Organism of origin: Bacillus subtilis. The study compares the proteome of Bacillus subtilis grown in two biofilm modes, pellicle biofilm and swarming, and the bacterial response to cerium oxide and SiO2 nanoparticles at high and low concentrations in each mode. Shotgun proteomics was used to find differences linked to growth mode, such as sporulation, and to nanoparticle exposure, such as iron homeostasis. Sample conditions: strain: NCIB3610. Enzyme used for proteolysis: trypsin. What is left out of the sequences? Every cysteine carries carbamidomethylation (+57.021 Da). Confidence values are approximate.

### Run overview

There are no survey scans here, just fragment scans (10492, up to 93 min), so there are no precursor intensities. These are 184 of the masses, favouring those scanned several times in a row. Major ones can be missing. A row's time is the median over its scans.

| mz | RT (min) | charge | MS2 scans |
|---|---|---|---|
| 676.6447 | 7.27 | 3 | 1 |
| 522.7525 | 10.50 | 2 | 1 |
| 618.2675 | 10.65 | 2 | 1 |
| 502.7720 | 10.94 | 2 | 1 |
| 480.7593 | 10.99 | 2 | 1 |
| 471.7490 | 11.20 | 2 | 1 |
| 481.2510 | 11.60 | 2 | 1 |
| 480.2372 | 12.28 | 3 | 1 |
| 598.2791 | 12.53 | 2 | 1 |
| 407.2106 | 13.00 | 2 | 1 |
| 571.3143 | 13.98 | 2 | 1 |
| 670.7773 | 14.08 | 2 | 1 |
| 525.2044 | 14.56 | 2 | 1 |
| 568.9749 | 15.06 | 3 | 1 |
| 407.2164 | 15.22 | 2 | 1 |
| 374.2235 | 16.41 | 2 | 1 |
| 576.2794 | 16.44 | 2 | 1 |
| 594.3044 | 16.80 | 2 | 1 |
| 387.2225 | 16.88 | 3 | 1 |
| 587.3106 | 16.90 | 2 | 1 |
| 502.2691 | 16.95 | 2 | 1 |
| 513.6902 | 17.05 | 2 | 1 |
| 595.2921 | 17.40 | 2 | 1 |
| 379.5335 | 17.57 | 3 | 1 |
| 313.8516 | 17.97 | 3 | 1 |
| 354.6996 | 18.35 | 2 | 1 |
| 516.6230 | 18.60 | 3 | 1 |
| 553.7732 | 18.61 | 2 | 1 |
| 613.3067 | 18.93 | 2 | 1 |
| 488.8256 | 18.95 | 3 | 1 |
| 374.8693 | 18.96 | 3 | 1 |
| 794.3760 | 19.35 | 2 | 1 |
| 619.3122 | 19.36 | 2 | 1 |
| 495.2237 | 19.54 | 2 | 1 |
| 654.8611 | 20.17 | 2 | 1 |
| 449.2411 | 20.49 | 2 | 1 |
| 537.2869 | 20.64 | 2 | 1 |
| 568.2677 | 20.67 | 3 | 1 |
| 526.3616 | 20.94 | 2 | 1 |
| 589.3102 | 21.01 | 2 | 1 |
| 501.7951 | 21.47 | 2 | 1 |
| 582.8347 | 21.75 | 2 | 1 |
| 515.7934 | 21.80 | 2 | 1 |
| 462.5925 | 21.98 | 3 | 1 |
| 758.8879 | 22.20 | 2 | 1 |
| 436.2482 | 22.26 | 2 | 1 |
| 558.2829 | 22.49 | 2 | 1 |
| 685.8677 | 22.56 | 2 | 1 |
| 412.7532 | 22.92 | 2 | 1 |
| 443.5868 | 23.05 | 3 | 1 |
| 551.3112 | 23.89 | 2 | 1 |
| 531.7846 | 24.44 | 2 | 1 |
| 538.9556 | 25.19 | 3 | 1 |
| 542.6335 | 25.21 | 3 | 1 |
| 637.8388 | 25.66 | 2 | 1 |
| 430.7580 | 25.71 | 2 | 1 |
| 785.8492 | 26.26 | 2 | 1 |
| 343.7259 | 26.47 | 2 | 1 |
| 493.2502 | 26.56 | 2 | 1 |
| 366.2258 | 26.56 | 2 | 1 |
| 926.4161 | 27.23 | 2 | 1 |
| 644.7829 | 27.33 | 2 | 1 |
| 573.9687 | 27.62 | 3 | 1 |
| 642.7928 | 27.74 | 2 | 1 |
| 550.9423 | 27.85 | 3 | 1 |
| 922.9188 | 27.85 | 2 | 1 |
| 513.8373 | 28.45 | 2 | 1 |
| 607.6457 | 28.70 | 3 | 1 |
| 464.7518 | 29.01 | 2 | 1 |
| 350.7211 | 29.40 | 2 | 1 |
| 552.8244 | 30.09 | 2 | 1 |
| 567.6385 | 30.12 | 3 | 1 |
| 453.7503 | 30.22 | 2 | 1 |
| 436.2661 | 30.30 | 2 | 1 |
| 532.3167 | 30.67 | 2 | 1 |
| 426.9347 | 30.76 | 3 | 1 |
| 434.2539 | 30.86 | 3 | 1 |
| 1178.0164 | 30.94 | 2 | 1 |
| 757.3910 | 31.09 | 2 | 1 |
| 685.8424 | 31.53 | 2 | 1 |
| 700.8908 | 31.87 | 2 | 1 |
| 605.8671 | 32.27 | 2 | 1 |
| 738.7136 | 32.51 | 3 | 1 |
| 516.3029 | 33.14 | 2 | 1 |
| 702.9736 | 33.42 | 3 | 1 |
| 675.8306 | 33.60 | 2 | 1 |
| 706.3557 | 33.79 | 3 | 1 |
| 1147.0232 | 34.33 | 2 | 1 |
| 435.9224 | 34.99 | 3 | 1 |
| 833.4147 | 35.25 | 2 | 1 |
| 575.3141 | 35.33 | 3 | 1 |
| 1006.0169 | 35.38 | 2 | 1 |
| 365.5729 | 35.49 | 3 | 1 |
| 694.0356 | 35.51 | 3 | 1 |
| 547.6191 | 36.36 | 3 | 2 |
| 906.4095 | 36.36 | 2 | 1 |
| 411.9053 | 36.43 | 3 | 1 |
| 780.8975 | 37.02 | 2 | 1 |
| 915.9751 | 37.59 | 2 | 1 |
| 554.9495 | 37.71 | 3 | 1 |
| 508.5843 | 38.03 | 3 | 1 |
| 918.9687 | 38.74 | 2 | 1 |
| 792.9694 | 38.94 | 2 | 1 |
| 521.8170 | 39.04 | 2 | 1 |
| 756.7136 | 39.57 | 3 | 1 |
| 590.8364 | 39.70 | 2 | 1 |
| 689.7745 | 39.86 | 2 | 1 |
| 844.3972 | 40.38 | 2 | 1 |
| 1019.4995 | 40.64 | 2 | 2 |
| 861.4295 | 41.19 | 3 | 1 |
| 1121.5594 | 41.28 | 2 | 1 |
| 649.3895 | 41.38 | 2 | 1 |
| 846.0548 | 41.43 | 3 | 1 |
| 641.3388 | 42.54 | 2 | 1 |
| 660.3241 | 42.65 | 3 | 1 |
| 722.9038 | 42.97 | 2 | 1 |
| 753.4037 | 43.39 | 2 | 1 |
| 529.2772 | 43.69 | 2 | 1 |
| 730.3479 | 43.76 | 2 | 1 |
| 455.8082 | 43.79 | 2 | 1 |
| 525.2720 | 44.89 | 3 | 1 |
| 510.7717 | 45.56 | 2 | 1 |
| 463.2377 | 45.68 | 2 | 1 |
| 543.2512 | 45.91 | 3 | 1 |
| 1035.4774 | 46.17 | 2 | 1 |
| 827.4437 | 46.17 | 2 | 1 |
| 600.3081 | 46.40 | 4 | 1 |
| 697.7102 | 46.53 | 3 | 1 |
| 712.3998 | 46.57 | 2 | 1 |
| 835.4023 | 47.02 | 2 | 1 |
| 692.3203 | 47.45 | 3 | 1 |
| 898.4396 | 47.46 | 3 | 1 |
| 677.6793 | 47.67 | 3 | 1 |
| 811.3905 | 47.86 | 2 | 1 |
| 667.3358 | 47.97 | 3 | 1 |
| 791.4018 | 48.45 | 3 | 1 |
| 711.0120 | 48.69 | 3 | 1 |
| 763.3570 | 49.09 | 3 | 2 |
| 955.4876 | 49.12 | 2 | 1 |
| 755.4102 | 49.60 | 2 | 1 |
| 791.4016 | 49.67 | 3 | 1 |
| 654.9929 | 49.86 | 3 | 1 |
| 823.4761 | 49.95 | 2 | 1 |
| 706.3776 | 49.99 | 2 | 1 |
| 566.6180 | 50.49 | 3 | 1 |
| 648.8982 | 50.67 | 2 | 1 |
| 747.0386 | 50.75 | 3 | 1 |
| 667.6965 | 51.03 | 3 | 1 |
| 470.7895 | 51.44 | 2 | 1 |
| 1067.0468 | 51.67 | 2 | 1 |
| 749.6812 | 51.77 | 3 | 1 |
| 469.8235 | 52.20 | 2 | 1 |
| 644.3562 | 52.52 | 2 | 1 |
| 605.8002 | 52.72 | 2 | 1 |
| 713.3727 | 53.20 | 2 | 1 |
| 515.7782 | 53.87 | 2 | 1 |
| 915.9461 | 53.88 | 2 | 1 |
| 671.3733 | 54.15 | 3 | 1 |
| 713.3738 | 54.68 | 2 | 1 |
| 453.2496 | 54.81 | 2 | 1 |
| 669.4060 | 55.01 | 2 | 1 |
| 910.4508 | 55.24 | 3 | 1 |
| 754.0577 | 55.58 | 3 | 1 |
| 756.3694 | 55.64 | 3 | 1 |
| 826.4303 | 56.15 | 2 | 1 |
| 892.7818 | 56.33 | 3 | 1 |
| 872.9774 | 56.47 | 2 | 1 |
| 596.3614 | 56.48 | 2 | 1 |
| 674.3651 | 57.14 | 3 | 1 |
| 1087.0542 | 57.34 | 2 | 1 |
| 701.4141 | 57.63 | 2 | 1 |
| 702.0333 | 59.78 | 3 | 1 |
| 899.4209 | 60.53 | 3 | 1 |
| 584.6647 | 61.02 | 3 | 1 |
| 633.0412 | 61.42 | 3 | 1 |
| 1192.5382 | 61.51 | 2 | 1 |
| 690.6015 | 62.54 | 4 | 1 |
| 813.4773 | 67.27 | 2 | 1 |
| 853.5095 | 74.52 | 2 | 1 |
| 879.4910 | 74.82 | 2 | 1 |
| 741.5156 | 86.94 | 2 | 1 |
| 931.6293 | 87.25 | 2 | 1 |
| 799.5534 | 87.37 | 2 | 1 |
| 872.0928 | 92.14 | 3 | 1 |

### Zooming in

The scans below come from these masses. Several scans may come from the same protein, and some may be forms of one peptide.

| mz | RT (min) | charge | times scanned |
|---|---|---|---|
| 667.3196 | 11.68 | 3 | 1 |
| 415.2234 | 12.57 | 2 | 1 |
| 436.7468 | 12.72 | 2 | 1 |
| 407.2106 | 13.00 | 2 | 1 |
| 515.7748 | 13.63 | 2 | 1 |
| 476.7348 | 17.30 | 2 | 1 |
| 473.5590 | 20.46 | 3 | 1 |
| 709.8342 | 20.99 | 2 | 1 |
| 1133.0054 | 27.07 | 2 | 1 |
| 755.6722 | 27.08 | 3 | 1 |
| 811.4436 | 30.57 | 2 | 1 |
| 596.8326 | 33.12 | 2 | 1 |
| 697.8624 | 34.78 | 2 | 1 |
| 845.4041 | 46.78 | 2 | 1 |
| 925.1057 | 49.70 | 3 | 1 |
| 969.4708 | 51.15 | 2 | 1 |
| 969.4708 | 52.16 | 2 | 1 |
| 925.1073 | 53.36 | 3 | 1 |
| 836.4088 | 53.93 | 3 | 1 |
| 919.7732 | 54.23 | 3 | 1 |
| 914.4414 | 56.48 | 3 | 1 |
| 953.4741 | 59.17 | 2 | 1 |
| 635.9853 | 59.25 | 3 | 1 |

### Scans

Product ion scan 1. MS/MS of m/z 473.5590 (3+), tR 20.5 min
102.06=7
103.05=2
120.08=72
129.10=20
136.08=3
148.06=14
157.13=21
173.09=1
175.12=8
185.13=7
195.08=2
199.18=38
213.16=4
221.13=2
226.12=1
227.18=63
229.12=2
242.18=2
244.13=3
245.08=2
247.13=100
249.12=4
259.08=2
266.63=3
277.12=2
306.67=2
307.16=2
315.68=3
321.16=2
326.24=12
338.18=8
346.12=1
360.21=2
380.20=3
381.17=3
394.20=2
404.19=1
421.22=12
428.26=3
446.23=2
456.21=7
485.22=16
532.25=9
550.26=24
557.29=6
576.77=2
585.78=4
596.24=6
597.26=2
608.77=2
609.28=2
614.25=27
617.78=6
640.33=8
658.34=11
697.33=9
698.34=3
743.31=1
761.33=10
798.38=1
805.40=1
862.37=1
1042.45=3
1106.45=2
Peptide candidates:
1) ALKDETFEM[Oxidation]YR (99%)
Assignments: [(102.06, "immonium E"), (120.08, "immonium F"), (136.08, "immonium Y"), (157.13, "a2"), (175.12, "y1"), (185.13, "b2"), (321.16, "y2-NH3"), (338.18, "y2"), (346.12, "internal-DET"), (381.17, "y5²⁺"), (394.20, "b7-H2O²⁺"), (421.22, "y3-CH4SO"), (428.26, "b4"), (485.22, "y3"), (532.25, "b9-H2O²⁺"), (550.26, "y4-CH4SO"), (557.29, "b5"), (596.24, "y4-H2O"), (608.77, "y9-H2O²⁺"), (609.28, "y9-H2O²⁺ iso1"), (614.25, "y4"), (617.78, "y9²⁺"), (640.33, "b6-H2O"), (658.34, "b6"), (697.33, "y5-CH4SO"), (743.31, "y5-H2O"), (761.33, "y5"), (798.38, "y6-CH4SO"), (805.40, "b7"), (862.37, "y6"), (1042.45, "y8-CH4SO"), (1106.45, "y8")]

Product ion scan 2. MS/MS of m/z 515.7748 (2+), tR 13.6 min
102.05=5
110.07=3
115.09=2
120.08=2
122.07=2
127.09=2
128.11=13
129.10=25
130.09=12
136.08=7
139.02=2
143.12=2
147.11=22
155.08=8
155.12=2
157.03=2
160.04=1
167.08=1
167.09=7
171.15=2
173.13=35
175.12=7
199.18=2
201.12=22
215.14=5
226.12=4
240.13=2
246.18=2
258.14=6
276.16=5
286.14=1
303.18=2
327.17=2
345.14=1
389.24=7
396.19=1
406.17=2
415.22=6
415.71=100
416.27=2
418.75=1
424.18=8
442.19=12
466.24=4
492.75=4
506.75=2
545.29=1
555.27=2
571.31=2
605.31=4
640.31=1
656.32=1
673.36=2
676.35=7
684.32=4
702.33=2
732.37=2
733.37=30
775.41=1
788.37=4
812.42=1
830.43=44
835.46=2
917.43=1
Peptide candidates:
1) VTPGATDIQ[Deamidated]K (99%)
Assignments: [(127.09, "internal-PG-CO"), (129.10, "y1-H2O"), (130.09, "y1-NH3"), (147.11, "y1"), (155.08, "internal-PG"), (173.13, "a2"), (201.12, "b2"), (226.12, "internal-PGA"), (258.14, "y2-H2O"), (276.16, "y2"), (327.17, "internal-TPGA"), (389.24, "y3"), (415.71, "y8²⁺"), (442.19, "internal-PGATD"), (466.24, "y9²⁺"), (555.27, "internal-PGATDI"), (605.31, "y5"), (676.35, "y6"), (733.37, "y7"), (812.42, "y8-H2O"), (830.43, "y8")]

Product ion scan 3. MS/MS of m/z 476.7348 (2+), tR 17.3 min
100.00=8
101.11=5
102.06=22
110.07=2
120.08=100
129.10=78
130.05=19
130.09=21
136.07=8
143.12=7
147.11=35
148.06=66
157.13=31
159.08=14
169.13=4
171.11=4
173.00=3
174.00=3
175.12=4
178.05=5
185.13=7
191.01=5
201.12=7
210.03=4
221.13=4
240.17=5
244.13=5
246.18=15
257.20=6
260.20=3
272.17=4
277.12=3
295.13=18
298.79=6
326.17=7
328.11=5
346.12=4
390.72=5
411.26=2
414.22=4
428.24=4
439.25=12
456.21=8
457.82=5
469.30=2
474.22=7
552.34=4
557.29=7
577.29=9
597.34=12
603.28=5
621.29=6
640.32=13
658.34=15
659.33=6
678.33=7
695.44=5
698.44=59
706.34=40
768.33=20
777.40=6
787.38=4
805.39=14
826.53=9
Relative to scan 1, the neutral mass is about 466.20 Da lighter. The peaks in common include that scan's b2, b5, b6 and b7. Shifted by that mass: scan 1's y5 to 295.13 (y2 here).
Peptide candidates:
1) ALKDETFE (95%)
Assignments: [(101.11, "immonium K"), (102.06, "immonium E"), (120.08, "immonium F"), (130.05, "y1-H2O"), (148.06, "y1"), (157.13, "a2"), (185.13, "b2"), (277.12, "y2-H2O"), (295.13, "y2"), (328.11, "internal-DET-H2O"), (346.12, "internal-DET"), (428.24, "b4"), (557.29, "b5"), (640.32, "b6-H2O"), (658.34, "b6"), (768.33, "y6"), (787.38, "b7-H2O"), (805.39, "b7")]

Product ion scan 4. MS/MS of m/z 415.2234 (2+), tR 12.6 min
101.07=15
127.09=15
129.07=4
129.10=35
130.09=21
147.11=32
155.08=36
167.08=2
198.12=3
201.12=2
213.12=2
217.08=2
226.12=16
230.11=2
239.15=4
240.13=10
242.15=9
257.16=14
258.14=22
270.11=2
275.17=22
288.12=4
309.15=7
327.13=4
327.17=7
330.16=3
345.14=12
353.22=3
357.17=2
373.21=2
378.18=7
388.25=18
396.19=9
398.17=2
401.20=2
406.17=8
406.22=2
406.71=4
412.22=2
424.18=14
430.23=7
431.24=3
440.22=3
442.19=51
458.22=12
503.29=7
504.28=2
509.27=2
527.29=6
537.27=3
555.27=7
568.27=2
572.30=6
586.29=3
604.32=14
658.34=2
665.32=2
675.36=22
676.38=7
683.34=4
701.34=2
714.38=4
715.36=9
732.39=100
Peptide candidates:
1) PGATDIQK (99%)
Assignments: [(101.07, "immonium Q"), (127.09, "a2"), (129.07, "internal-GA"), (129.10, "y1-H2O"), (130.09, "y1-NH3"), (147.11, "y1"), (155.08, "b2"), (198.12, "a3"), (217.08, "internal-TD"), (226.12, "b3"), (230.11, "internal-GAT"), (242.15, "internal-IQ"), (257.16, "y2-H2O"), (258.14, "y2-NH3"), (270.11, "internal-ATD-H2O"), (275.17, "y2"), (288.12, "internal-ATD"), (309.15, "b4-H2O"), (327.17, "b4"), (345.14, "internal-GATD"), (388.25, "y3"), (401.20, "internal-ATDI"), (406.22, "precursor-H2O²⁺"), (406.71, "precursor-NH3²⁺"), (424.18, "b5-H2O"), (442.19, "b5"), (503.29, "y4"), (527.29, "a6"), (537.27, "b6-H2O"), (555.27, "b6"), (604.32, "y5"), (658.34, "y6-NH3"), (665.32, "b7-H2O"), (675.36, "y6"), (683.34, "b7"), (714.38, "y7-H2O"), (715.36, "y7-NH3"), (732.39, "y7")]

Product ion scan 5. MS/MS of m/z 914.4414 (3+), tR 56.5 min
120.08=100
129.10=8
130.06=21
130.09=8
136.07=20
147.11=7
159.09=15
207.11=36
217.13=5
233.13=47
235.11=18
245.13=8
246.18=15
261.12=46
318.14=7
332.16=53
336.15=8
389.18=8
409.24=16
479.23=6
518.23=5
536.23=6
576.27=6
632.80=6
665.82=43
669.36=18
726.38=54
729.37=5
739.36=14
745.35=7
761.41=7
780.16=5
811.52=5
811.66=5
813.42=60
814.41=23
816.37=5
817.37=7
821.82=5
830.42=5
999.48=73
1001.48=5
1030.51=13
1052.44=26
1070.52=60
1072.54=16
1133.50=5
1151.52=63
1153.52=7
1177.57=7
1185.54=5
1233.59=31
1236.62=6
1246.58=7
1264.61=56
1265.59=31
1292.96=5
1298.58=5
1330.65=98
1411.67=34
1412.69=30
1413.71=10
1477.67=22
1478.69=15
Peptide candidates:
1) SFTAEDGKSEVIFPYAWSGPYYVK (99%)
Assignments: [(120.08, "immonium F"), (129.10, "y1-H2O"), (130.09, "y1-NH3"), (136.07, "immonium Y"), (147.11, "y1"), (159.09, "immonium W"), (207.11, "a2"), (217.13, "internal-FP-CO"), (233.13, "internal-PY-CO"), (235.11, "b2"), (245.13, "internal-FP"), (246.18, "y2"), (261.12, "internal-PY"), (318.14, "b3-H2O"), (332.16, "internal-PYA"), (336.15, "b3"), (389.18, "b4-H2O"), (409.24, "y3"), (479.23, "internal-FPYA"), (518.23, "b5-H2O"), (536.23, "b5"), (576.27, "b11²⁺"), (632.80, "b12²⁺"), (665.82, "y11²⁺"), (669.36, "y5"), (726.38, "y6"), (739.36, "y12²⁺"), (813.42, "y7"), (999.48, "y8"), (1052.44, "b10"), (1070.52, "y9"), (1133.50, "b11-H2O"), (1151.52, "b11"), (1233.59, "y10"), (1246.58, "b12-H2O"), (1264.61, "b12"), (1330.65, "y11"), (1411.67, "b13")]

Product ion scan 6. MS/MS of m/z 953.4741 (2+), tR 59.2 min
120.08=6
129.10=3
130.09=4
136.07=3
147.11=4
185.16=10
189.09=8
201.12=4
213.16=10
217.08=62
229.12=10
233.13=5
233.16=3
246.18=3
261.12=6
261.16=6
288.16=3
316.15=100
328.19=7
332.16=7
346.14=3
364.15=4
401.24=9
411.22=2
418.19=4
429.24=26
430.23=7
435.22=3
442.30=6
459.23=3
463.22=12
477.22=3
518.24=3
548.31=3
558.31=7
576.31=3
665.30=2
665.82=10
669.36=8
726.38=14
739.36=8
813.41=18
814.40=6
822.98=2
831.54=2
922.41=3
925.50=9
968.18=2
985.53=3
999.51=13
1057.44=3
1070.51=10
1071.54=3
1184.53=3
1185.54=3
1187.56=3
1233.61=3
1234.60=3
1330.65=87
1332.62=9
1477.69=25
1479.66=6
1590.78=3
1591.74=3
Relative to scan 5, the neutral mass is about 835.37 Da lighter. The peaks in common include scan 5's y5, y6, y7, y9, y10, y11, y11²⁺ and y12²⁺. Shifted by that mass: that scan's b11 to 316.15 (b3 here), b12 to 429.24 (b4 here), b13 to 576.31 (b5 here).
Peptide candidates:
1) SEVIFPYAWSGPYYVK (99%)
Assignments: [(120.08, "immonium F"), (129.10, "y1-H2O"), (130.09, "y1-NH3"), (136.07, "immonium Y"), (147.11, "y1"), (185.16, "internal-VI-CO"), (189.09, "a2"), (201.12, "internal-EV-CO"), (213.16, "internal-VI"), (217.08, "b2"), (229.12, "internal-EV"), (233.13, "internal-PY-CO"), (233.16, "internal-IF-CO"), (246.18, "y2"), (261.12, "internal-PY"), (261.16, "internal-IF"), (288.16, "a3"), (316.15, "b3"), (332.16, "internal-PYA"), (401.24, "a4"), (411.22, "b4-H2O"), (429.24, "b4"), (518.24, "internal-PYAW"), (576.31, "b5"), (665.82, "y11²⁺"), (669.36, "y5"), (726.38, "y6"), (739.36, "y12²⁺"), (813.41, "y7"), (999.51, "y8"), (1070.51, "y9"), (1233.61, "y10"), (1330.65, "y11"), (1477.69, "y12"), (1590.78, "y13")]

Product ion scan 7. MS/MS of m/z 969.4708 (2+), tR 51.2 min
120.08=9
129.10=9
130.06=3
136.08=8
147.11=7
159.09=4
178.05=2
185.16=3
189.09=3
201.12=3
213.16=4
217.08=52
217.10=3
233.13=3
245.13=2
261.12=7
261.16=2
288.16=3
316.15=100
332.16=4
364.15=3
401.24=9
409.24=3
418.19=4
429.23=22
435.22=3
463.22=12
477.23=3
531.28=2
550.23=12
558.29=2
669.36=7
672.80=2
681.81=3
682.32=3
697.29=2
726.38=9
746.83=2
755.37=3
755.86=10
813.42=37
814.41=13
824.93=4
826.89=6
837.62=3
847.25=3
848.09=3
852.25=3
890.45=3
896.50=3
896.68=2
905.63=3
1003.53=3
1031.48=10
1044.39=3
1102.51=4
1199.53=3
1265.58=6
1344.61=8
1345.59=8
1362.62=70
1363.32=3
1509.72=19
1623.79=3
Relative to scan 6, the neutral mass is about 31.99 Da heavier. The peaks in common include that scan's b2, b3, b4, y1, y5, y6 and y7. Moved by the same mass, divided by the ion's charge: scan 6's y8 to 1031.48, y9 to 1102.51, y10 to 1265.58, y11 to 1362.62, y11²⁺ to 681.81.
Peptide candidates:
1) SEVIFPYAW[Dioxidation]SGPYYVK (90%)
Assignments: [(120.08, "immonium F"), (129.10, "y1-H2O"), (136.08, "immonium Y"), (147.11, "y1"), (159.09, "immonium W"), (185.16, "internal-VI-CO"), (189.09, "a2"), (213.16, "internal-VI"), (217.08, "b2"), (233.13, "internal-PY-CO"), (245.13, "internal-FP"), (261.12, "internal-PY"), (261.16, "internal-IF"), (288.16, "a3"), (316.15, "b3"), (332.16, "internal-PYA"), (401.24, "a4"), (409.24, "y3"), (429.23, "b4"), (558.29, "b5-H2O"), (669.36, "y5"), (672.80, "y11-H2O²⁺"), (681.81, "y11²⁺"), (682.32, "y11²⁺ iso1"), (726.38, "y6"), (746.83, "y12-NH3²⁺"), (755.37, "y12²⁺"), (813.42, "y7"), (1031.48, "y8"), (1102.51, "y9"), (1265.58, "y10"), (1344.61, "y11-H2O"), (1345.59, "y11-NH3"), (1362.62, "y11"), (1509.72, "y12")]

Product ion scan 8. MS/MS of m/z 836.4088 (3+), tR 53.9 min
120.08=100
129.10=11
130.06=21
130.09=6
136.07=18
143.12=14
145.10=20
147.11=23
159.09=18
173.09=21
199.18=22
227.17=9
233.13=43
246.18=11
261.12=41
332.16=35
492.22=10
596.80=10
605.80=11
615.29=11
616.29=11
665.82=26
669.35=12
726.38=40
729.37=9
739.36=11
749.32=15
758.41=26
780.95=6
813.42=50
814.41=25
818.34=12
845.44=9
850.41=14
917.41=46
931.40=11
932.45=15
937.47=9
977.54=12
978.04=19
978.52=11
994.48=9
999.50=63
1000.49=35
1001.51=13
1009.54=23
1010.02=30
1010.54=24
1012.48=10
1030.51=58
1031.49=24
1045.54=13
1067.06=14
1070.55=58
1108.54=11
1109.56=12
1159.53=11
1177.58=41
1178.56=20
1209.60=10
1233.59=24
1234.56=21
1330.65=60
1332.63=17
Against scan 5, this peptide measures about 234.10 Da lighter. The peaks in common include that scan's y2, y5, y6, y7, y10, y11, y11²⁺ and y12²⁺. Shifted by that mass: scan 5's b10 to 818.34 (b8 here), b11 to 917.41 (b9 here), b12 to 1030.51 (b10 here), b13 to 1177.58 (b11 here).
Peptide candidates:
1) TAEDGKSEVIFPYAWSGPYYVK (99%)
Assignments: [(120.08, "immonium F"), (129.10, "y1-H2O"), (130.09, "y1-NH3"), (136.07, "immonium Y"), (145.10, "a2"), (147.11, "y1"), (159.09, "immonium W"), (173.09, "b2"), (233.13, "internal-PY-CO"), (246.18, "y2"), (261.12, "internal-PY"), (332.16, "internal-PYA"), (665.82, "y11²⁺"), (669.35, "y5"), (726.38, "y6"), (739.36, "y12²⁺"), (813.42, "y7"), (818.34, "b8"), (845.44, "y14²⁺"), (917.41, "b9"), (999.50, "y8"), (1012.48, "b10-H2O"), (1030.51, "b10"), (1070.55, "y9"), (1177.58, "b11"), (1233.59, "y10"), (1330.65, "y11")]

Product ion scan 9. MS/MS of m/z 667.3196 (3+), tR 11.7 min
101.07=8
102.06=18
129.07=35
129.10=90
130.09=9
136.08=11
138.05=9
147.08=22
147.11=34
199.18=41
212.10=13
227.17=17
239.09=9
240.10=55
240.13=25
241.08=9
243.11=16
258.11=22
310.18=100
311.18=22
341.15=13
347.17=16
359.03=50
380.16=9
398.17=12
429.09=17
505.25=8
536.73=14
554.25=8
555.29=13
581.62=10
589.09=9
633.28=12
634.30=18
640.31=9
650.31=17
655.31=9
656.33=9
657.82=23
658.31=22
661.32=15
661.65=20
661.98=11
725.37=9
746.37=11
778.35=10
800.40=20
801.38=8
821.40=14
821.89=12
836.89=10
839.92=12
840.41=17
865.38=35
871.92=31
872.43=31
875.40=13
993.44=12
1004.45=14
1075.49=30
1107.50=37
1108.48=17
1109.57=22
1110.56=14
Peptide candidates:
1) EQTGAM[Oxidation]KEPEQVKW[Dioxidation]YK (35%)
Assignments: [(101.07, "immonium Q"), (102.06, "a1"), (129.10, "y1-H2O"), (130.09, "y1-NH3"), (136.08, "immonium Y"), (147.08, "y2-NH3²⁺"), (147.11, "y1"), (240.10, "b2-H2O"), (241.08, "b2-NH3"), (258.11, "b2"), (310.18, "y2"), (341.15, "b3-H2O"), (398.17, "b4-H2O"), (555.29, "y8²⁺"), (581.62, "y14³⁺"), (661.32, "precursor-H2O³⁺"), (661.65, "precursor-NH3³⁺"), (800.40, "internal-PEQVKW[Dioxidation]"), (821.40, "y13²⁺"), (836.89, "b14-H2O²⁺"), (839.92, "y14-CH4SO²⁺"), (871.92, "y14²⁺"), (1109.57, "y8")]

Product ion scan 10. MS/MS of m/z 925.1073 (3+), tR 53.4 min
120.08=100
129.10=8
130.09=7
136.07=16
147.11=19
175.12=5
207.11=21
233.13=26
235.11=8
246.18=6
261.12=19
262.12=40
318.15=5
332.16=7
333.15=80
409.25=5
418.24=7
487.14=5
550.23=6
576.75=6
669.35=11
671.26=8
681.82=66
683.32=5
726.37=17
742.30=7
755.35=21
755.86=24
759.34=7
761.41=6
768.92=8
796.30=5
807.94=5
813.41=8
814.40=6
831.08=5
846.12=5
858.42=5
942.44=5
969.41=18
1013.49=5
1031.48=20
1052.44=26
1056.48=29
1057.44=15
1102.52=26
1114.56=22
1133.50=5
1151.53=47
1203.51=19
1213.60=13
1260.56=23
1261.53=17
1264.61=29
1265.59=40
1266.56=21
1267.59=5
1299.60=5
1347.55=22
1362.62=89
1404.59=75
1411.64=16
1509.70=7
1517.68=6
Against scan 5, this peptide measures about 32.00 Da heavier. The peaks in common include scan 5's b12, b13, y1, y2, y3, y5, y6 and y7. Shifted by that mass, divided by the ion's charge: that scan's y8 to 1031.48, y9 to 1102.52, y10 to 1265.59, y11 to 1362.62, y11²⁺ to 681.82.
Peptide candidates:
1) SFTAEDGKSEVIFPYAW[Dioxidation]SGPYYVK (90%)
Assignments: [(120.08, "immonium F"), (129.10, "y1-H2O"), (130.09, "y1-NH3"), (136.07, "immonium Y"), (147.11, "y1"), (207.11, "a2"), (233.13, "internal-PY-CO"), (235.11, "b2"), (246.18, "y2"), (261.12, "internal-PY"), (318.15, "b3-H2O"), (332.16, "internal-PYA"), (409.25, "y3"), (550.23, "internal-PYAW[Dioxidation]"), (669.35, "y5"), (681.82, "y11²⁺"), (726.37, "y6"), (755.35, "y12²⁺"), (813.41, "y7"), (1013.49, "y8-H2O"), (1031.48, "y8"), (1052.44, "b10"), (1102.52, "y9"), (1133.50, "b11-H2O"), (1151.53, "b11"), (1264.61, "b12"), (1265.59, "y10"), (1362.62, "y11"), (1411.64, "b13"), (1509.70, "y12")]

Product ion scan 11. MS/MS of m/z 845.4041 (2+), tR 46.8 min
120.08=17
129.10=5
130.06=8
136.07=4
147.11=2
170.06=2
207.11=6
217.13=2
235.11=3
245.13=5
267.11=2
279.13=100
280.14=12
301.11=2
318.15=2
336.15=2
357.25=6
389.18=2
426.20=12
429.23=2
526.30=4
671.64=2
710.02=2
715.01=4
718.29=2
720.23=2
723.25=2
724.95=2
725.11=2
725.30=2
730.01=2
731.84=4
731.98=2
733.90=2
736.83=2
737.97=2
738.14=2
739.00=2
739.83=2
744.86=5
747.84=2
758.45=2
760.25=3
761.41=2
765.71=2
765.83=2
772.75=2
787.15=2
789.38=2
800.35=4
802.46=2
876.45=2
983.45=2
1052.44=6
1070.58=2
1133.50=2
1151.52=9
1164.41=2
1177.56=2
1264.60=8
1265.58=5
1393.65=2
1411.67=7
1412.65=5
Against scan 5, the neutral mass is about 1051.51 Da lighter. Shared peaks include that scan's b2, b3, b10, b11, b12 and b13.
Peptide candidates:
1) SFTAEDGKSEVIFPY (80%)
Assignments: [(120.08, "immonium F"), (136.07, "immonium Y"), (207.11, "a2"), (217.13, "internal-FP-CO"), (235.11, "b2"), (245.13, "internal-FP"), (279.13, "y2"), (318.15, "b3-H2O"), (336.15, "b3"), (389.18, "b4-H2O"), (426.20, "y3"), (1052.44, "b10"), (1133.50, "b11-H2O"), (1151.52, "b11"), (1264.60, "b12"), (1393.65, "b13-H2O"), (1411.67, "b13")]

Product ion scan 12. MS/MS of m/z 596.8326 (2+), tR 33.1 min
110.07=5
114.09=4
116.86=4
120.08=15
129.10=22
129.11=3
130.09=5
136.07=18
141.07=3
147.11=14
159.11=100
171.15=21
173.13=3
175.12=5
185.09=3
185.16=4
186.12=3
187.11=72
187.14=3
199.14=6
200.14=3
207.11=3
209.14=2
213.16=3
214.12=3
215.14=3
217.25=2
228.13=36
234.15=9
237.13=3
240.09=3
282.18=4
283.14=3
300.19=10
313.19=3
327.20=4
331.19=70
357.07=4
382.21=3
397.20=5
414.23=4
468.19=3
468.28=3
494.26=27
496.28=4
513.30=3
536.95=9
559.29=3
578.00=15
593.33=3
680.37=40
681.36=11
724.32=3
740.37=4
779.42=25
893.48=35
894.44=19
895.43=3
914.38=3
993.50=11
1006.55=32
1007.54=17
Peptide candidates:
1) SVLNVSVYPSK (99%)
Assignments: [(129.10, "y1-H2O"), (130.09, "y1-NH3"), (136.07, "immonium Y"), (147.11, "y1"), (159.11, "a2"), (185.09, "internal-PS"), (185.16, "internal-VL-CO"), (186.12, "internal-NV-CO"), (187.11, "b2"), (200.14, "internal-LN-CO"), (213.16, "internal-VL"), (214.12, "internal-NV"), (228.13, "internal-LN"), (234.15, "y2"), (282.18, "b3-H2O"), (300.19, "b3"), (313.19, "y3-H2O"), (327.20, "internal-VLN"), (331.19, "y3"), (397.20, "b4-NH3"), (414.23, "b4"), (494.26, "y4"), (496.28, "b5-NH3"), (513.30, "b5"), (593.33, "y5"), (680.37, "y6"), (779.42, "y7"), (893.48, "y8"), (1006.55, "y9")]

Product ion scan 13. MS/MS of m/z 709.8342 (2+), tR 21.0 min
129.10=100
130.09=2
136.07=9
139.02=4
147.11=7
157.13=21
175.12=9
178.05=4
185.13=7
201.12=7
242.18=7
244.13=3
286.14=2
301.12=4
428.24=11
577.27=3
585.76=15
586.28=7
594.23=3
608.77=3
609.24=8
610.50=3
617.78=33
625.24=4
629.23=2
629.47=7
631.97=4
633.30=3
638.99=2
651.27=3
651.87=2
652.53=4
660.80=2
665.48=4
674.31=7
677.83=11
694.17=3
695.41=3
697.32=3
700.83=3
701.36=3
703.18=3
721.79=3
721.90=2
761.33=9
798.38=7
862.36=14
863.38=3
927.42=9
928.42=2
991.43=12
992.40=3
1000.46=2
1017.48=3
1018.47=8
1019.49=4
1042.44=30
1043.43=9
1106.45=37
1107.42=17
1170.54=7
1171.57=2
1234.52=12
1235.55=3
The same neutral mass as scan 1, in a different charge state. Shared peaks include scan 1's b2, y1, y5, y6, y8 and y9²⁺.
Peptide candidates:
1) ALKDETFEM[Oxidation]YR (99%)
Assignments: [(136.07, "immonium Y"), (157.13, "a2"), (175.12, "y1"), (185.13, "b2"), (428.24, "b4"), (608.77, "y9-H2O²⁺"), (617.78, "y9²⁺"), (674.31, "y10²⁺"), (677.83, "precursor-CH4SO²⁺"), (697.32, "y5-CH4SO"), (700.83, "precursor-H2O²⁺"), (761.33, "y5"), (798.38, "y6-CH4SO"), (862.36, "y6"), (991.43, "y7"), (1017.48, "b9-CH4SO"), (1042.44, "y8-CH4SO"), (1106.45, "y8"), (1170.54, "y9-CH4SO"), (1234.52, "y9")]

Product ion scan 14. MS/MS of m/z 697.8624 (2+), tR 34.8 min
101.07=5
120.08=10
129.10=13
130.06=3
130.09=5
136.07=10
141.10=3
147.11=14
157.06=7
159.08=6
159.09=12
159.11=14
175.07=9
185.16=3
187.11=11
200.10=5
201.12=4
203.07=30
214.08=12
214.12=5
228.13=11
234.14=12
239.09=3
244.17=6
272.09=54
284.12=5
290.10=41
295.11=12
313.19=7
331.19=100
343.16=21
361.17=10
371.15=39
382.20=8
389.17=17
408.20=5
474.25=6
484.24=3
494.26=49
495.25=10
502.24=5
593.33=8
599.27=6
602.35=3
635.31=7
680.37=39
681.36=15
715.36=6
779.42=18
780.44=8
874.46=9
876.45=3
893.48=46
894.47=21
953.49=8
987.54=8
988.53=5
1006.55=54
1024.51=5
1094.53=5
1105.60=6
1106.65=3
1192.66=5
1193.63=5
Relative to scan 12, this peptide measures about 202.06 Da heavier. Recurring here: that scan's y2, y3, y4, y5, y6, y7, y8 and y9. Shifted by that mass: scan 12's b2 to 389.17 (b4 here), b3 to 502.24 (b5 here), b5 to 715.36 (b7 here).
Peptide candidates:
1) SDSVLNVSVYPSK (99%)
Assignments: [(129.10, "y1-H2O"), (130.09, "y1-NH3"), (136.07, "immonium Y"), (147.11, "y1"), (159.11, "internal-SV-CO"), (175.07, "a2"), (187.11, "internal-SV"), (203.07, "b2"), (214.12, "internal-NV"), (228.13, "internal-LN"), (234.14, "y2"), (272.09, "b3-H2O"), (290.10, "b3"), (313.19, "y3-H2O"), (331.19, "y3"), (361.17, "a4"), (371.15, "b4-H2O"), (389.17, "b4"), (484.24, "b5-H2O"), (494.26, "y4"), (502.24, "b5"), (593.33, "y5"), (599.27, "b6-NH3"), (680.37, "y6"), (715.36, "b7"), (779.42, "y7"), (876.45, "y8-NH3"), (893.48, "y8"), (988.53, "y9-H2O"), (1006.55, "y9"), (1105.60, "y10"), (1192.66, "y11")]

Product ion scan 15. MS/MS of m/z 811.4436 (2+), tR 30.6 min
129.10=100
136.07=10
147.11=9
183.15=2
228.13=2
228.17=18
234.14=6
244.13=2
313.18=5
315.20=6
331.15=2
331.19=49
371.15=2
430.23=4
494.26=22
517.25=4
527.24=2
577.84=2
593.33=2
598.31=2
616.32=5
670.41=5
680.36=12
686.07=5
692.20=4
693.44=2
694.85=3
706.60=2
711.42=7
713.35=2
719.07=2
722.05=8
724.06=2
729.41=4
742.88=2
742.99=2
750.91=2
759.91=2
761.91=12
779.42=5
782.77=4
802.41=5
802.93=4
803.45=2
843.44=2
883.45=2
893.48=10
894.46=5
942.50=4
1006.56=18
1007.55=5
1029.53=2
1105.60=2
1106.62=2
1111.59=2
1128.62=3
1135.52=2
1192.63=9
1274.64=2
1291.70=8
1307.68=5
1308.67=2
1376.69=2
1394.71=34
Relative to scan 14, this peptide measures about 227.16 Da heavier. Shared peaks include scan 14's y4, y5, y6, y7, y8, y9, y10 and y11. Shifted by that mass: scan 14's b2 to 430.23 (b4 here), b3 to 517.25 (b5 here), b4 to 616.32 (b6 here), b5 to 729.41 (b7 here).
Peptide candidates:
1) VKSDSVLNVSVYPSK (99%)
Assignments: [(129.10, "y1-H2O"), (136.07, "immonium Y"), (147.11, "y1"), (228.13, "internal-LN"), (228.17, "b2"), (234.14, "y2"), (313.18, "y3-H2O"), (315.20, "b3"), (331.19, "y3"), (430.23, "b4"), (494.26, "y4"), (517.25, "b5"), (593.33, "y5"), (598.31, "b6-H2O"), (616.32, "b6"), (680.36, "y6"), (729.41, "b7"), (761.91, "y14²⁺"), (779.42, "y7"), (802.93, "precursor-NH3²⁺"), (843.44, "b8"), (893.48, "y8"), (1006.56, "y9"), (1105.60, "y10"), (1106.62, "y10 iso1"), (1111.59, "b11-NH3"), (1128.62, "b11"), (1192.63, "y11"), (1274.64, "b12-NH3"), (1291.70, "b12"), (1307.68, "y12"), (1376.69, "y13-H2O"), (1394.71, "y13")]

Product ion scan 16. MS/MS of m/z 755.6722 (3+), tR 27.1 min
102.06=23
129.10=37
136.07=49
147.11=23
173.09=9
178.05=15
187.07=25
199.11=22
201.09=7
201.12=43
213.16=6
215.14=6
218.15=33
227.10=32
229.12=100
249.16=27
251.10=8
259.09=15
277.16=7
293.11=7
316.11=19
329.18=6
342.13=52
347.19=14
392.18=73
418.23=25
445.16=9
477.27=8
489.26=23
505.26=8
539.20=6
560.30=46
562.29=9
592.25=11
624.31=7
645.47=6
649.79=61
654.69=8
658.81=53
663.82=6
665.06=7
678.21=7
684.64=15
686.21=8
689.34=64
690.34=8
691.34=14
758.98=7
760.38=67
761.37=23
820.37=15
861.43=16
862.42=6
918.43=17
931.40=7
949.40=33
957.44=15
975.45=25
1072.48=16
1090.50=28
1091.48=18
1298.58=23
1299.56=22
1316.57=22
Peptide candidates:
1) VEYLGEEEPEDGGTAEAAAEAK (99%)
Assignments: [(102.06, "immonium E"), (129.10, "y1-H2O"), (136.07, "immonium Y"), (147.11, "y1"), (173.09, "internal-TA"), (187.07, "internal-GE"), (199.11, "internal-EP-CO"), (201.09, "internal-AE"), (201.12, "a2"), (218.15, "y2"), (227.10, "internal-EP"), (229.12, "b2"), (259.09, "internal-EE"), (293.11, "internal-EY"), (316.11, "internal-GEE"), (329.18, "y3-H2O"), (342.13, "internal-PED"), (347.19, "y3"), (392.18, "b3"), (418.23, "y4"), (445.16, "internal-GEEE"), (489.26, "y5"), (505.26, "b4"), (560.30, "y6"), (562.29, "b5"), (649.79, "y14-H2O²⁺"), (658.81, "y14²⁺"), (689.34, "y7"), (691.34, "b6"), (760.38, "y8"), (820.37, "b7"), (861.43, "y9"), (918.43, "y10"), (931.40, "b8-H2O"), (949.40, "b8"), (957.44, "y11-H2O"), (975.45, "y11"), (1072.48, "y12-H2O"), (1090.50, "y12"), (1298.58, "y14-H2O"), (1299.56, "y14-NH3"), (1316.57, "y14")]

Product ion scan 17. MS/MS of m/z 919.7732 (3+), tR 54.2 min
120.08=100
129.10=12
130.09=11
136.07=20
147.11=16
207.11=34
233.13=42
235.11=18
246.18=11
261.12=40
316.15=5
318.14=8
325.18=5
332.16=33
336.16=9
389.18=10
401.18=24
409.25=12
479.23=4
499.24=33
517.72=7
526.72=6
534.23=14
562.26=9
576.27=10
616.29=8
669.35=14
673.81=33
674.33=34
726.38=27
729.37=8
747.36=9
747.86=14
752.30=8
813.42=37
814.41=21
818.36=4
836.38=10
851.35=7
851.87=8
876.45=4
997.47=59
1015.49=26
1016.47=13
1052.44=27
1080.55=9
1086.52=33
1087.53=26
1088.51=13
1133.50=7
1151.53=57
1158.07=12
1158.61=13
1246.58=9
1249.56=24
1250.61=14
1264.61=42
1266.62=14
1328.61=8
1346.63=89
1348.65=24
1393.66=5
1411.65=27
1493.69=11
Relative to scan 5, this peptide measures about 16.00 Da heavier. Recurring here: that scan's b12, b13, y1, y2, y3, y5, y6 and y7. Shifted by that mass, divided by the ion's charge: that scan's y8 to 1015.49, y9 to 1086.52, y11 to 1346.63, y11²⁺ to 673.81, y12²⁺ to 747.36.
Peptide candidates:
1) SFTAEDGKSEVIFPYAW[Oxidation]SGPYYVK (90%)
Assignments: [(120.08, "immonium F"), (129.10, "y1-H2O"), (130.09, "y1-NH3"), (136.07, "immonium Y"), (147.11, "y1"), (207.11, "a2"), (233.13, "internal-PY-CO"), (235.11, "b2"), (246.18, "y2"), (261.12, "internal-PY"), (316.15, "internal-SEV"), (318.14, "b3-H2O"), (332.16, "internal-PYA"), (336.16, "b3"), (389.18, "b4-H2O"), (409.25, "y3"), (479.23, "internal-FPYA"), (499.24, "y8-H2O²⁺"), (517.72, "b10-H2O²⁺"), (526.72, "b10²⁺"), (534.23, "internal-PYAW[Oxidation]"), (576.27, "b11²⁺"), (616.29, "y10-H2O²⁺"), (669.35, "y5"), (673.81, "y11²⁺"), (726.38, "y6"), (747.36, "y12²⁺"), (747.86, "y12²⁺ iso1"), (813.42, "y7"), (818.36, "b8-H2O"), (836.38, "b8"), (997.47, "y8-H2O"), (1015.49, "y8"), (1016.47, "b18²⁺"), (1052.44, "b10"), (1086.52, "y9"), (1133.50, "b11-H2O"), (1151.53, "b11"), (1246.58, "b12-H2O"), (1264.61, "b12"), (1328.61, "y11-H2O"), (1346.63, "y11"), (1393.66, "b13-H2O"), (1411.65, "b13"), (1493.69, "y12")]

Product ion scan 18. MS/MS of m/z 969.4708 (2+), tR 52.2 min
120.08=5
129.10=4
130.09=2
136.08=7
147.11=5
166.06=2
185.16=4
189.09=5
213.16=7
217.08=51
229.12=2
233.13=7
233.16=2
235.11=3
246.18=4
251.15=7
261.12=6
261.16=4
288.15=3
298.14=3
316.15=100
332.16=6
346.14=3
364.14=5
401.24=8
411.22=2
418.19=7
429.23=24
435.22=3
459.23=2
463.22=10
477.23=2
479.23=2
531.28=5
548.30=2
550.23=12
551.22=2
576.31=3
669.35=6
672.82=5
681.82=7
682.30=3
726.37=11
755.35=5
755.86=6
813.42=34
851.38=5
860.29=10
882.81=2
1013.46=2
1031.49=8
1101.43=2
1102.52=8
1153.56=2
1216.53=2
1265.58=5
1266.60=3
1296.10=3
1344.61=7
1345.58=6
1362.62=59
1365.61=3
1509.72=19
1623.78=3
The same precursor as scan 7. Shared peaks include that scan's y6, y7, y8, y9, y10, y11, y11²⁺ and y12.
Peptide candidates:
1) SEVIFPYAW[Dioxidation]SGPYYVK (90%)
Assignments: [(120.08, "immonium F"), (129.10, "y1-H2O"), (130.09, "y1-NH3"), (136.08, "immonium Y"), (147.11, "y1"), (185.16, "internal-VI-CO"), (189.09, "a2"), (213.16, "internal-VI"), (217.08, "b2"), (229.12, "internal-EV"), (233.13, "internal-PY-CO"), (233.16, "internal-IF-CO"), (235.11, "internal-YA"), (246.18, "y2"), (261.12, "internal-PY"), (261.16, "internal-IF"), (288.15, "a3"), (298.14, "b3-H2O"), (316.15, "b3"), (332.16, "internal-PYA"), (401.24, "a4"), (411.22, "b4-H2O"), (429.23, "b4"), (479.23, "internal-FPYA"), (548.30, "a5"), (576.31, "b5"), (669.35, "y5"), (672.82, "y11-H2O²⁺"), (681.82, "y11²⁺"), (726.37, "y6"), (755.35, "y12²⁺"), (813.42, "y7"), (1013.46, "y8-H2O"), (1031.49, "y8"), (1102.52, "y9"), (1265.58, "y10"), (1344.61, "y11-H2O"), (1345.58, "y11-NH3"), (1362.62, "y11"), (1509.72, "y12")]

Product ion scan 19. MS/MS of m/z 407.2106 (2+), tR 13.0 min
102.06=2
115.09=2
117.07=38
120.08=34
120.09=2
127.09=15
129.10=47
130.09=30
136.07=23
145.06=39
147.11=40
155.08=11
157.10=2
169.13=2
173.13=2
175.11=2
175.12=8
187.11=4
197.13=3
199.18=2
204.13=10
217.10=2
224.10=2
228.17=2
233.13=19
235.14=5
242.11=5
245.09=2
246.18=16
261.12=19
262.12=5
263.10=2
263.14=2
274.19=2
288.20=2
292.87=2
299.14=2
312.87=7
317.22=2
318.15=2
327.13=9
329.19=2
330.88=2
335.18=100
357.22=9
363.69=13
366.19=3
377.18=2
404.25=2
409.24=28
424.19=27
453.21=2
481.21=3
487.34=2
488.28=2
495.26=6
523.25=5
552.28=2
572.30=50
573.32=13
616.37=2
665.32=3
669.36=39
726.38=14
Against scan 6, the neutral mass is about 1092.53 Da lighter. Shared peaks include that scan's y1, y2, y5 and y6.
Peptide candidates:
1) SGPYYVK (99%)
Assignments: [(117.07, "a2"), (127.09, "internal-GP-CO"), (129.10, "y1-H2O"), (130.09, "y1-NH3"), (136.07, "immonium Y"), (145.06, "b2"), (147.11, "y1"), (155.08, "internal-GP"), (224.10, "b3-H2O"), (228.17, "y2-H2O"), (233.13, "internal-PY-CO"), (235.14, "internal-YV-CO"), (242.11, "b3"), (246.18, "y2"), (261.12, "internal-PY"), (263.14, "internal-YV"), (299.14, "internal-YY-CO"), (327.13, "internal-YY"), (335.18, "y5²⁺"), (363.69, "y6²⁺"), (409.24, "y3"), (523.25, "internal-PYYV"), (572.30, "y4"), (669.36, "y5"), (726.38, "y6")]

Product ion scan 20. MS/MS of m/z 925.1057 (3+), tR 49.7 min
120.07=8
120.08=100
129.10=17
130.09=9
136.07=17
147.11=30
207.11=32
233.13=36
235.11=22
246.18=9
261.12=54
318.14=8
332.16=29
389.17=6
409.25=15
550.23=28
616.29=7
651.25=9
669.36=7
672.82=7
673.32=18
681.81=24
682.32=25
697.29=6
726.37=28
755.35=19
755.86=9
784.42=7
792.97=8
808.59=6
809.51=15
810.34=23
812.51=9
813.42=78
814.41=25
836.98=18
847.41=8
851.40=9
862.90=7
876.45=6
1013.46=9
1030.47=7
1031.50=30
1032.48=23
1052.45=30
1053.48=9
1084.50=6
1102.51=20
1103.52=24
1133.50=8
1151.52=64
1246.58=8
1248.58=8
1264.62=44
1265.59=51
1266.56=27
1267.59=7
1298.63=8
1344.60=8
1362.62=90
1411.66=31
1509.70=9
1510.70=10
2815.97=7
Same precursor as scan 10, but 4 min earlier. The peaks in common include scan 10's y7, y8, y9, y10, y11, y11²⁺, y12 and y12²⁺.
Peptide candidates:
1) SFTAEDGKSEVIFPYAW[Dioxidation]SGPYYVK (90%)
Assignments: [(120.08, "immonium F"), (129.10, "y1-H2O"), (130.09, "y1-NH3"), (136.07, "immonium Y"), (147.11, "y1"), (207.11, "a2"), (233.13, "internal-PY-CO"), (235.11, "b2"), (246.18, "y2"), (261.12, "internal-PY"), (318.14, "b3-H2O"), (332.16, "internal-PYA"), (389.17, "b4-H2O"), (409.25, "y3"), (651.25, "b6"), (669.36, "y5"), (672.82, "y11-H2O²⁺"), (673.32, "y11-NH3²⁺"), (681.81, "y11²⁺"), (682.32, "y11²⁺ iso1"), (726.37, "y6"), (755.35, "y12²⁺"), (813.42, "y7"), (862.90, "b16-H2O²⁺"), (1013.46, "y8-H2O"), (1031.50, "y8"), (1052.45, "b10"), (1084.50, "y9-H2O"), (1102.51, "y9"), (1103.52, "y9 iso1"), (1133.50, "b11-H2O"), (1151.52, "b11"), (1246.58, "b12-H2O"), (1264.62, "b12"), (1265.59, "y10"), (1344.60, "y11-H2O"), (1362.62, "y11"), (1411.66, "b13"), (1509.70, "y12"), (1510.70, "y12 iso1")]

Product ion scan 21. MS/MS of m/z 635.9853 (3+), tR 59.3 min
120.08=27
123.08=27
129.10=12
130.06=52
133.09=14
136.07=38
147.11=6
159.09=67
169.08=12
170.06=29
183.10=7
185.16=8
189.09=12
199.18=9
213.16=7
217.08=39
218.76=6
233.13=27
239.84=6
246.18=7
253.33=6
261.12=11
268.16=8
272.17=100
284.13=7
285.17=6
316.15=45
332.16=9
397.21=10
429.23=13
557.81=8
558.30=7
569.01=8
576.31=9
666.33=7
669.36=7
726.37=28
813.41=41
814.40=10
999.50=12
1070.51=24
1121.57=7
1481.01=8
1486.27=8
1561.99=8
Same neutral mass as scan 6, at another charge and at about the same time. Recurring here: that scan's b5, y1, y2, y5, y6, y7, y8 and y9.
Peptide candidates:
1) SEVIFPYAWSGPYYVK (99%)
Assignments: [(120.08, "immonium F"), (129.10, "y1-H2O"), (136.07, "immonium Y"), (147.11, "y1"), (159.09, "immonium W"), (185.16, "internal-VI-CO"), (189.09, "a2"), (213.16, "internal-VI"), (217.08, "b2"), (233.13, "internal-PY-CO"), (246.18, "y2"), (261.12, "internal-PY"), (316.15, "b3"), (332.16, "internal-PYA"), (429.23, "b4"), (558.30, "b5-H2O"), (576.31, "b5"), (669.36, "y5"), (726.37, "y6"), (813.41, "y7"), (999.50, "y8"), (1070.51, "y9")]

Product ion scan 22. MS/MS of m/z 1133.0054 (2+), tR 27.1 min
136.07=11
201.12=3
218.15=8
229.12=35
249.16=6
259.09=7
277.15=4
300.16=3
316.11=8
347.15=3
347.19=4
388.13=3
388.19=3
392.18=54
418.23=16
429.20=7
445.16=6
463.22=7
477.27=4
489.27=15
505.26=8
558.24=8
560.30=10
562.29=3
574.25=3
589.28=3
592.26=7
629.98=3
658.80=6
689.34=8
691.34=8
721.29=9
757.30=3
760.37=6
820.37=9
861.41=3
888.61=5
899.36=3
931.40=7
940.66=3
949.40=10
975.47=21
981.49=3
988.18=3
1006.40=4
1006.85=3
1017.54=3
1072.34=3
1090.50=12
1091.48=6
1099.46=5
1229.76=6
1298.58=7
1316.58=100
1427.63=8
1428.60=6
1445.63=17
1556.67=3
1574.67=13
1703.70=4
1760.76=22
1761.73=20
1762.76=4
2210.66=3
The same neutral mass as scan 16, at another charge and at about the same time. Recurring here: that scan's y5, y6, y7, y8, y11, y12, y14 and y14²⁺.
Peptide candidates:
1) VEYLGEEEPEDGGTAEAAAEAK (99%)
Assignments: [(136.07, "immonium Y"), (201.12, "a2"), (218.15, "y2"), (229.12, "b2"), (249.16, "internal-YL-CO"), (277.15, "internal-YL"), (316.11, "internal-GEE"), (347.19, "y3"), (388.13, "internal-EEE"), (392.18, "b3"), (418.23, "y4"), (429.20, "internal-LGEE"), (445.16, "internal-GEEE"), (489.27, "y5"), (505.26, "b4"), (560.30, "y6"), (562.29, "b5"), (658.80, "y14²⁺"), (689.34, "y7"), (691.34, "b6"), (760.37, "y8"), (820.37, "b7"), (861.41, "y9"), (931.40, "b8-H2O"), (949.40, "b8"), (975.47, "y11"), (1090.50, "y12"), (1298.58, "y14-H2O"), (1316.58, "y14"), (1427.63, "y15-H2O"), (1428.60, "y15-NH3"), (1445.63, "y15"), (1556.67, "y16-H2O"), (1574.67, "y16"), (1703.70, "y17"), (1760.76, "y18")]

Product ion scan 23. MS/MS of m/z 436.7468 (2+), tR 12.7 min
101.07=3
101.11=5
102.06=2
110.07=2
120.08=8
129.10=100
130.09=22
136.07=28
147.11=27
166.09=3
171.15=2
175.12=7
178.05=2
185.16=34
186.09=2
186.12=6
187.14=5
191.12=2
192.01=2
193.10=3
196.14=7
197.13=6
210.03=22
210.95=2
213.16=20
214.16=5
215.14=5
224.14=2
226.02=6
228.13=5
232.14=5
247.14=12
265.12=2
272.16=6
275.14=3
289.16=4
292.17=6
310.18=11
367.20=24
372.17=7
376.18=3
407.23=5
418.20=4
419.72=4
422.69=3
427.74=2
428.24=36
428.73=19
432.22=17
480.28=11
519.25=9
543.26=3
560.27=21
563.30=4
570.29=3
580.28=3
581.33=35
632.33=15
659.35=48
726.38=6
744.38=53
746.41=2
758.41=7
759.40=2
Peptide candidates:
1) KYTIGYK (99%)
Assignments: [(101.11, "a1"), (129.10, "y1-H2O"), (130.09, "y1-NH3"), (136.07, "immonium Y"), (147.11, "y1"), (272.16, "internal-TIG"), (275.14, "b2-NH3"), (292.17, "b2"), (310.18, "y2"), (367.20, "y3"), (376.18, "b3-NH3"), (427.74, "precursor-H2O²⁺"), (428.24, "precursor-NH3²⁺"), (480.28, "y4"), (581.33, "y5"), (726.38, "b6"), (744.38, "y6")]

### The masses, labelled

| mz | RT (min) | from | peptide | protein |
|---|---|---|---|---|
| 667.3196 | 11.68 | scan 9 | EQTGAM[Oxidation]KEPEQVKW[Dioxidation]YK (only a guess) | wprA, if the peptide is right |
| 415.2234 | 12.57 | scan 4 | PGATDIQK | wprA |
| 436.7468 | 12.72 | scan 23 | KYTIGYK | wprA |
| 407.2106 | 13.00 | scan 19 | SGPYYVK | wprA |
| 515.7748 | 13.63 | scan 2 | VTPGATDIQ[Deamidated]K | wprA |
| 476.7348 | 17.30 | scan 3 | ALKDETFE | wprA |
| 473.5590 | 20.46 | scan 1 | ALKDETFEM[Oxidation]YR | wprA |
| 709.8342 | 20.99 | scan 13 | ALKDETFEM[Oxidation]YR | wprA |
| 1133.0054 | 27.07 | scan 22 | VEYLGEEEPEDGGTAEAAAEAK | wprA |
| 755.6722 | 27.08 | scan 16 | VEYLGEEEPEDGGTAEAAAEAK | wprA |
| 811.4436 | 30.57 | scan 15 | VKSDSVLNVSVYPSK | wprA |
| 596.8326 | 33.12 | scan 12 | SVLNVSVYPSK | wprA |
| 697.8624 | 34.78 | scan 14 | SDSVLNVSVYPSK | wprA |
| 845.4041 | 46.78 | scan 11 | SFTAEDGKSEVIFPY (uncertain) | wprA, if the peptide is right |
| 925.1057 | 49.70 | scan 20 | SFTAEDGKSEVIFPYAW[Dioxidation]SGPYYVK | wprA |
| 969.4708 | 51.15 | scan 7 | SEVIFPYAW[Dioxidation]SGPYYVK | wprA |
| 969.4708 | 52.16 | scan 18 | SEVIFPYAW[Dioxidation]SGPYYVK | wprA |
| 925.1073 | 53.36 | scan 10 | SFTAEDGKSEVIFPYAW[Dioxidation]SGPYYVK | wprA |
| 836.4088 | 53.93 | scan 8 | TAEDGKSEVIFPYAWSGPYYVK | wprA |
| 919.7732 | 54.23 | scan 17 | SFTAEDGKSEVIFPYAW[Oxidation]SGPYYVK | wprA |
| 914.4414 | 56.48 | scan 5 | SFTAEDGKSEVIFPYAWSGPYYVK | wprA |
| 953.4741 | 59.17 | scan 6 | SEVIFPYAWSGPYYVK | wprA |
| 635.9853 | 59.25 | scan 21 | SEVIFPYAWSGPYYVK | wprA |

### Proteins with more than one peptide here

- Scans 1, 2, 3, 4, 5, 6, 7, 8, 10, 12, 13, 14, 15, 16, 17, 18, 19, 20, 21, 22 and 23: 13 peptides of Cell wall-associated protease (wprA, P54423). These scans cover residues 62-71, 79-93 and 96-158 of its 894 residues. Scans 9 and 11 may belong here too.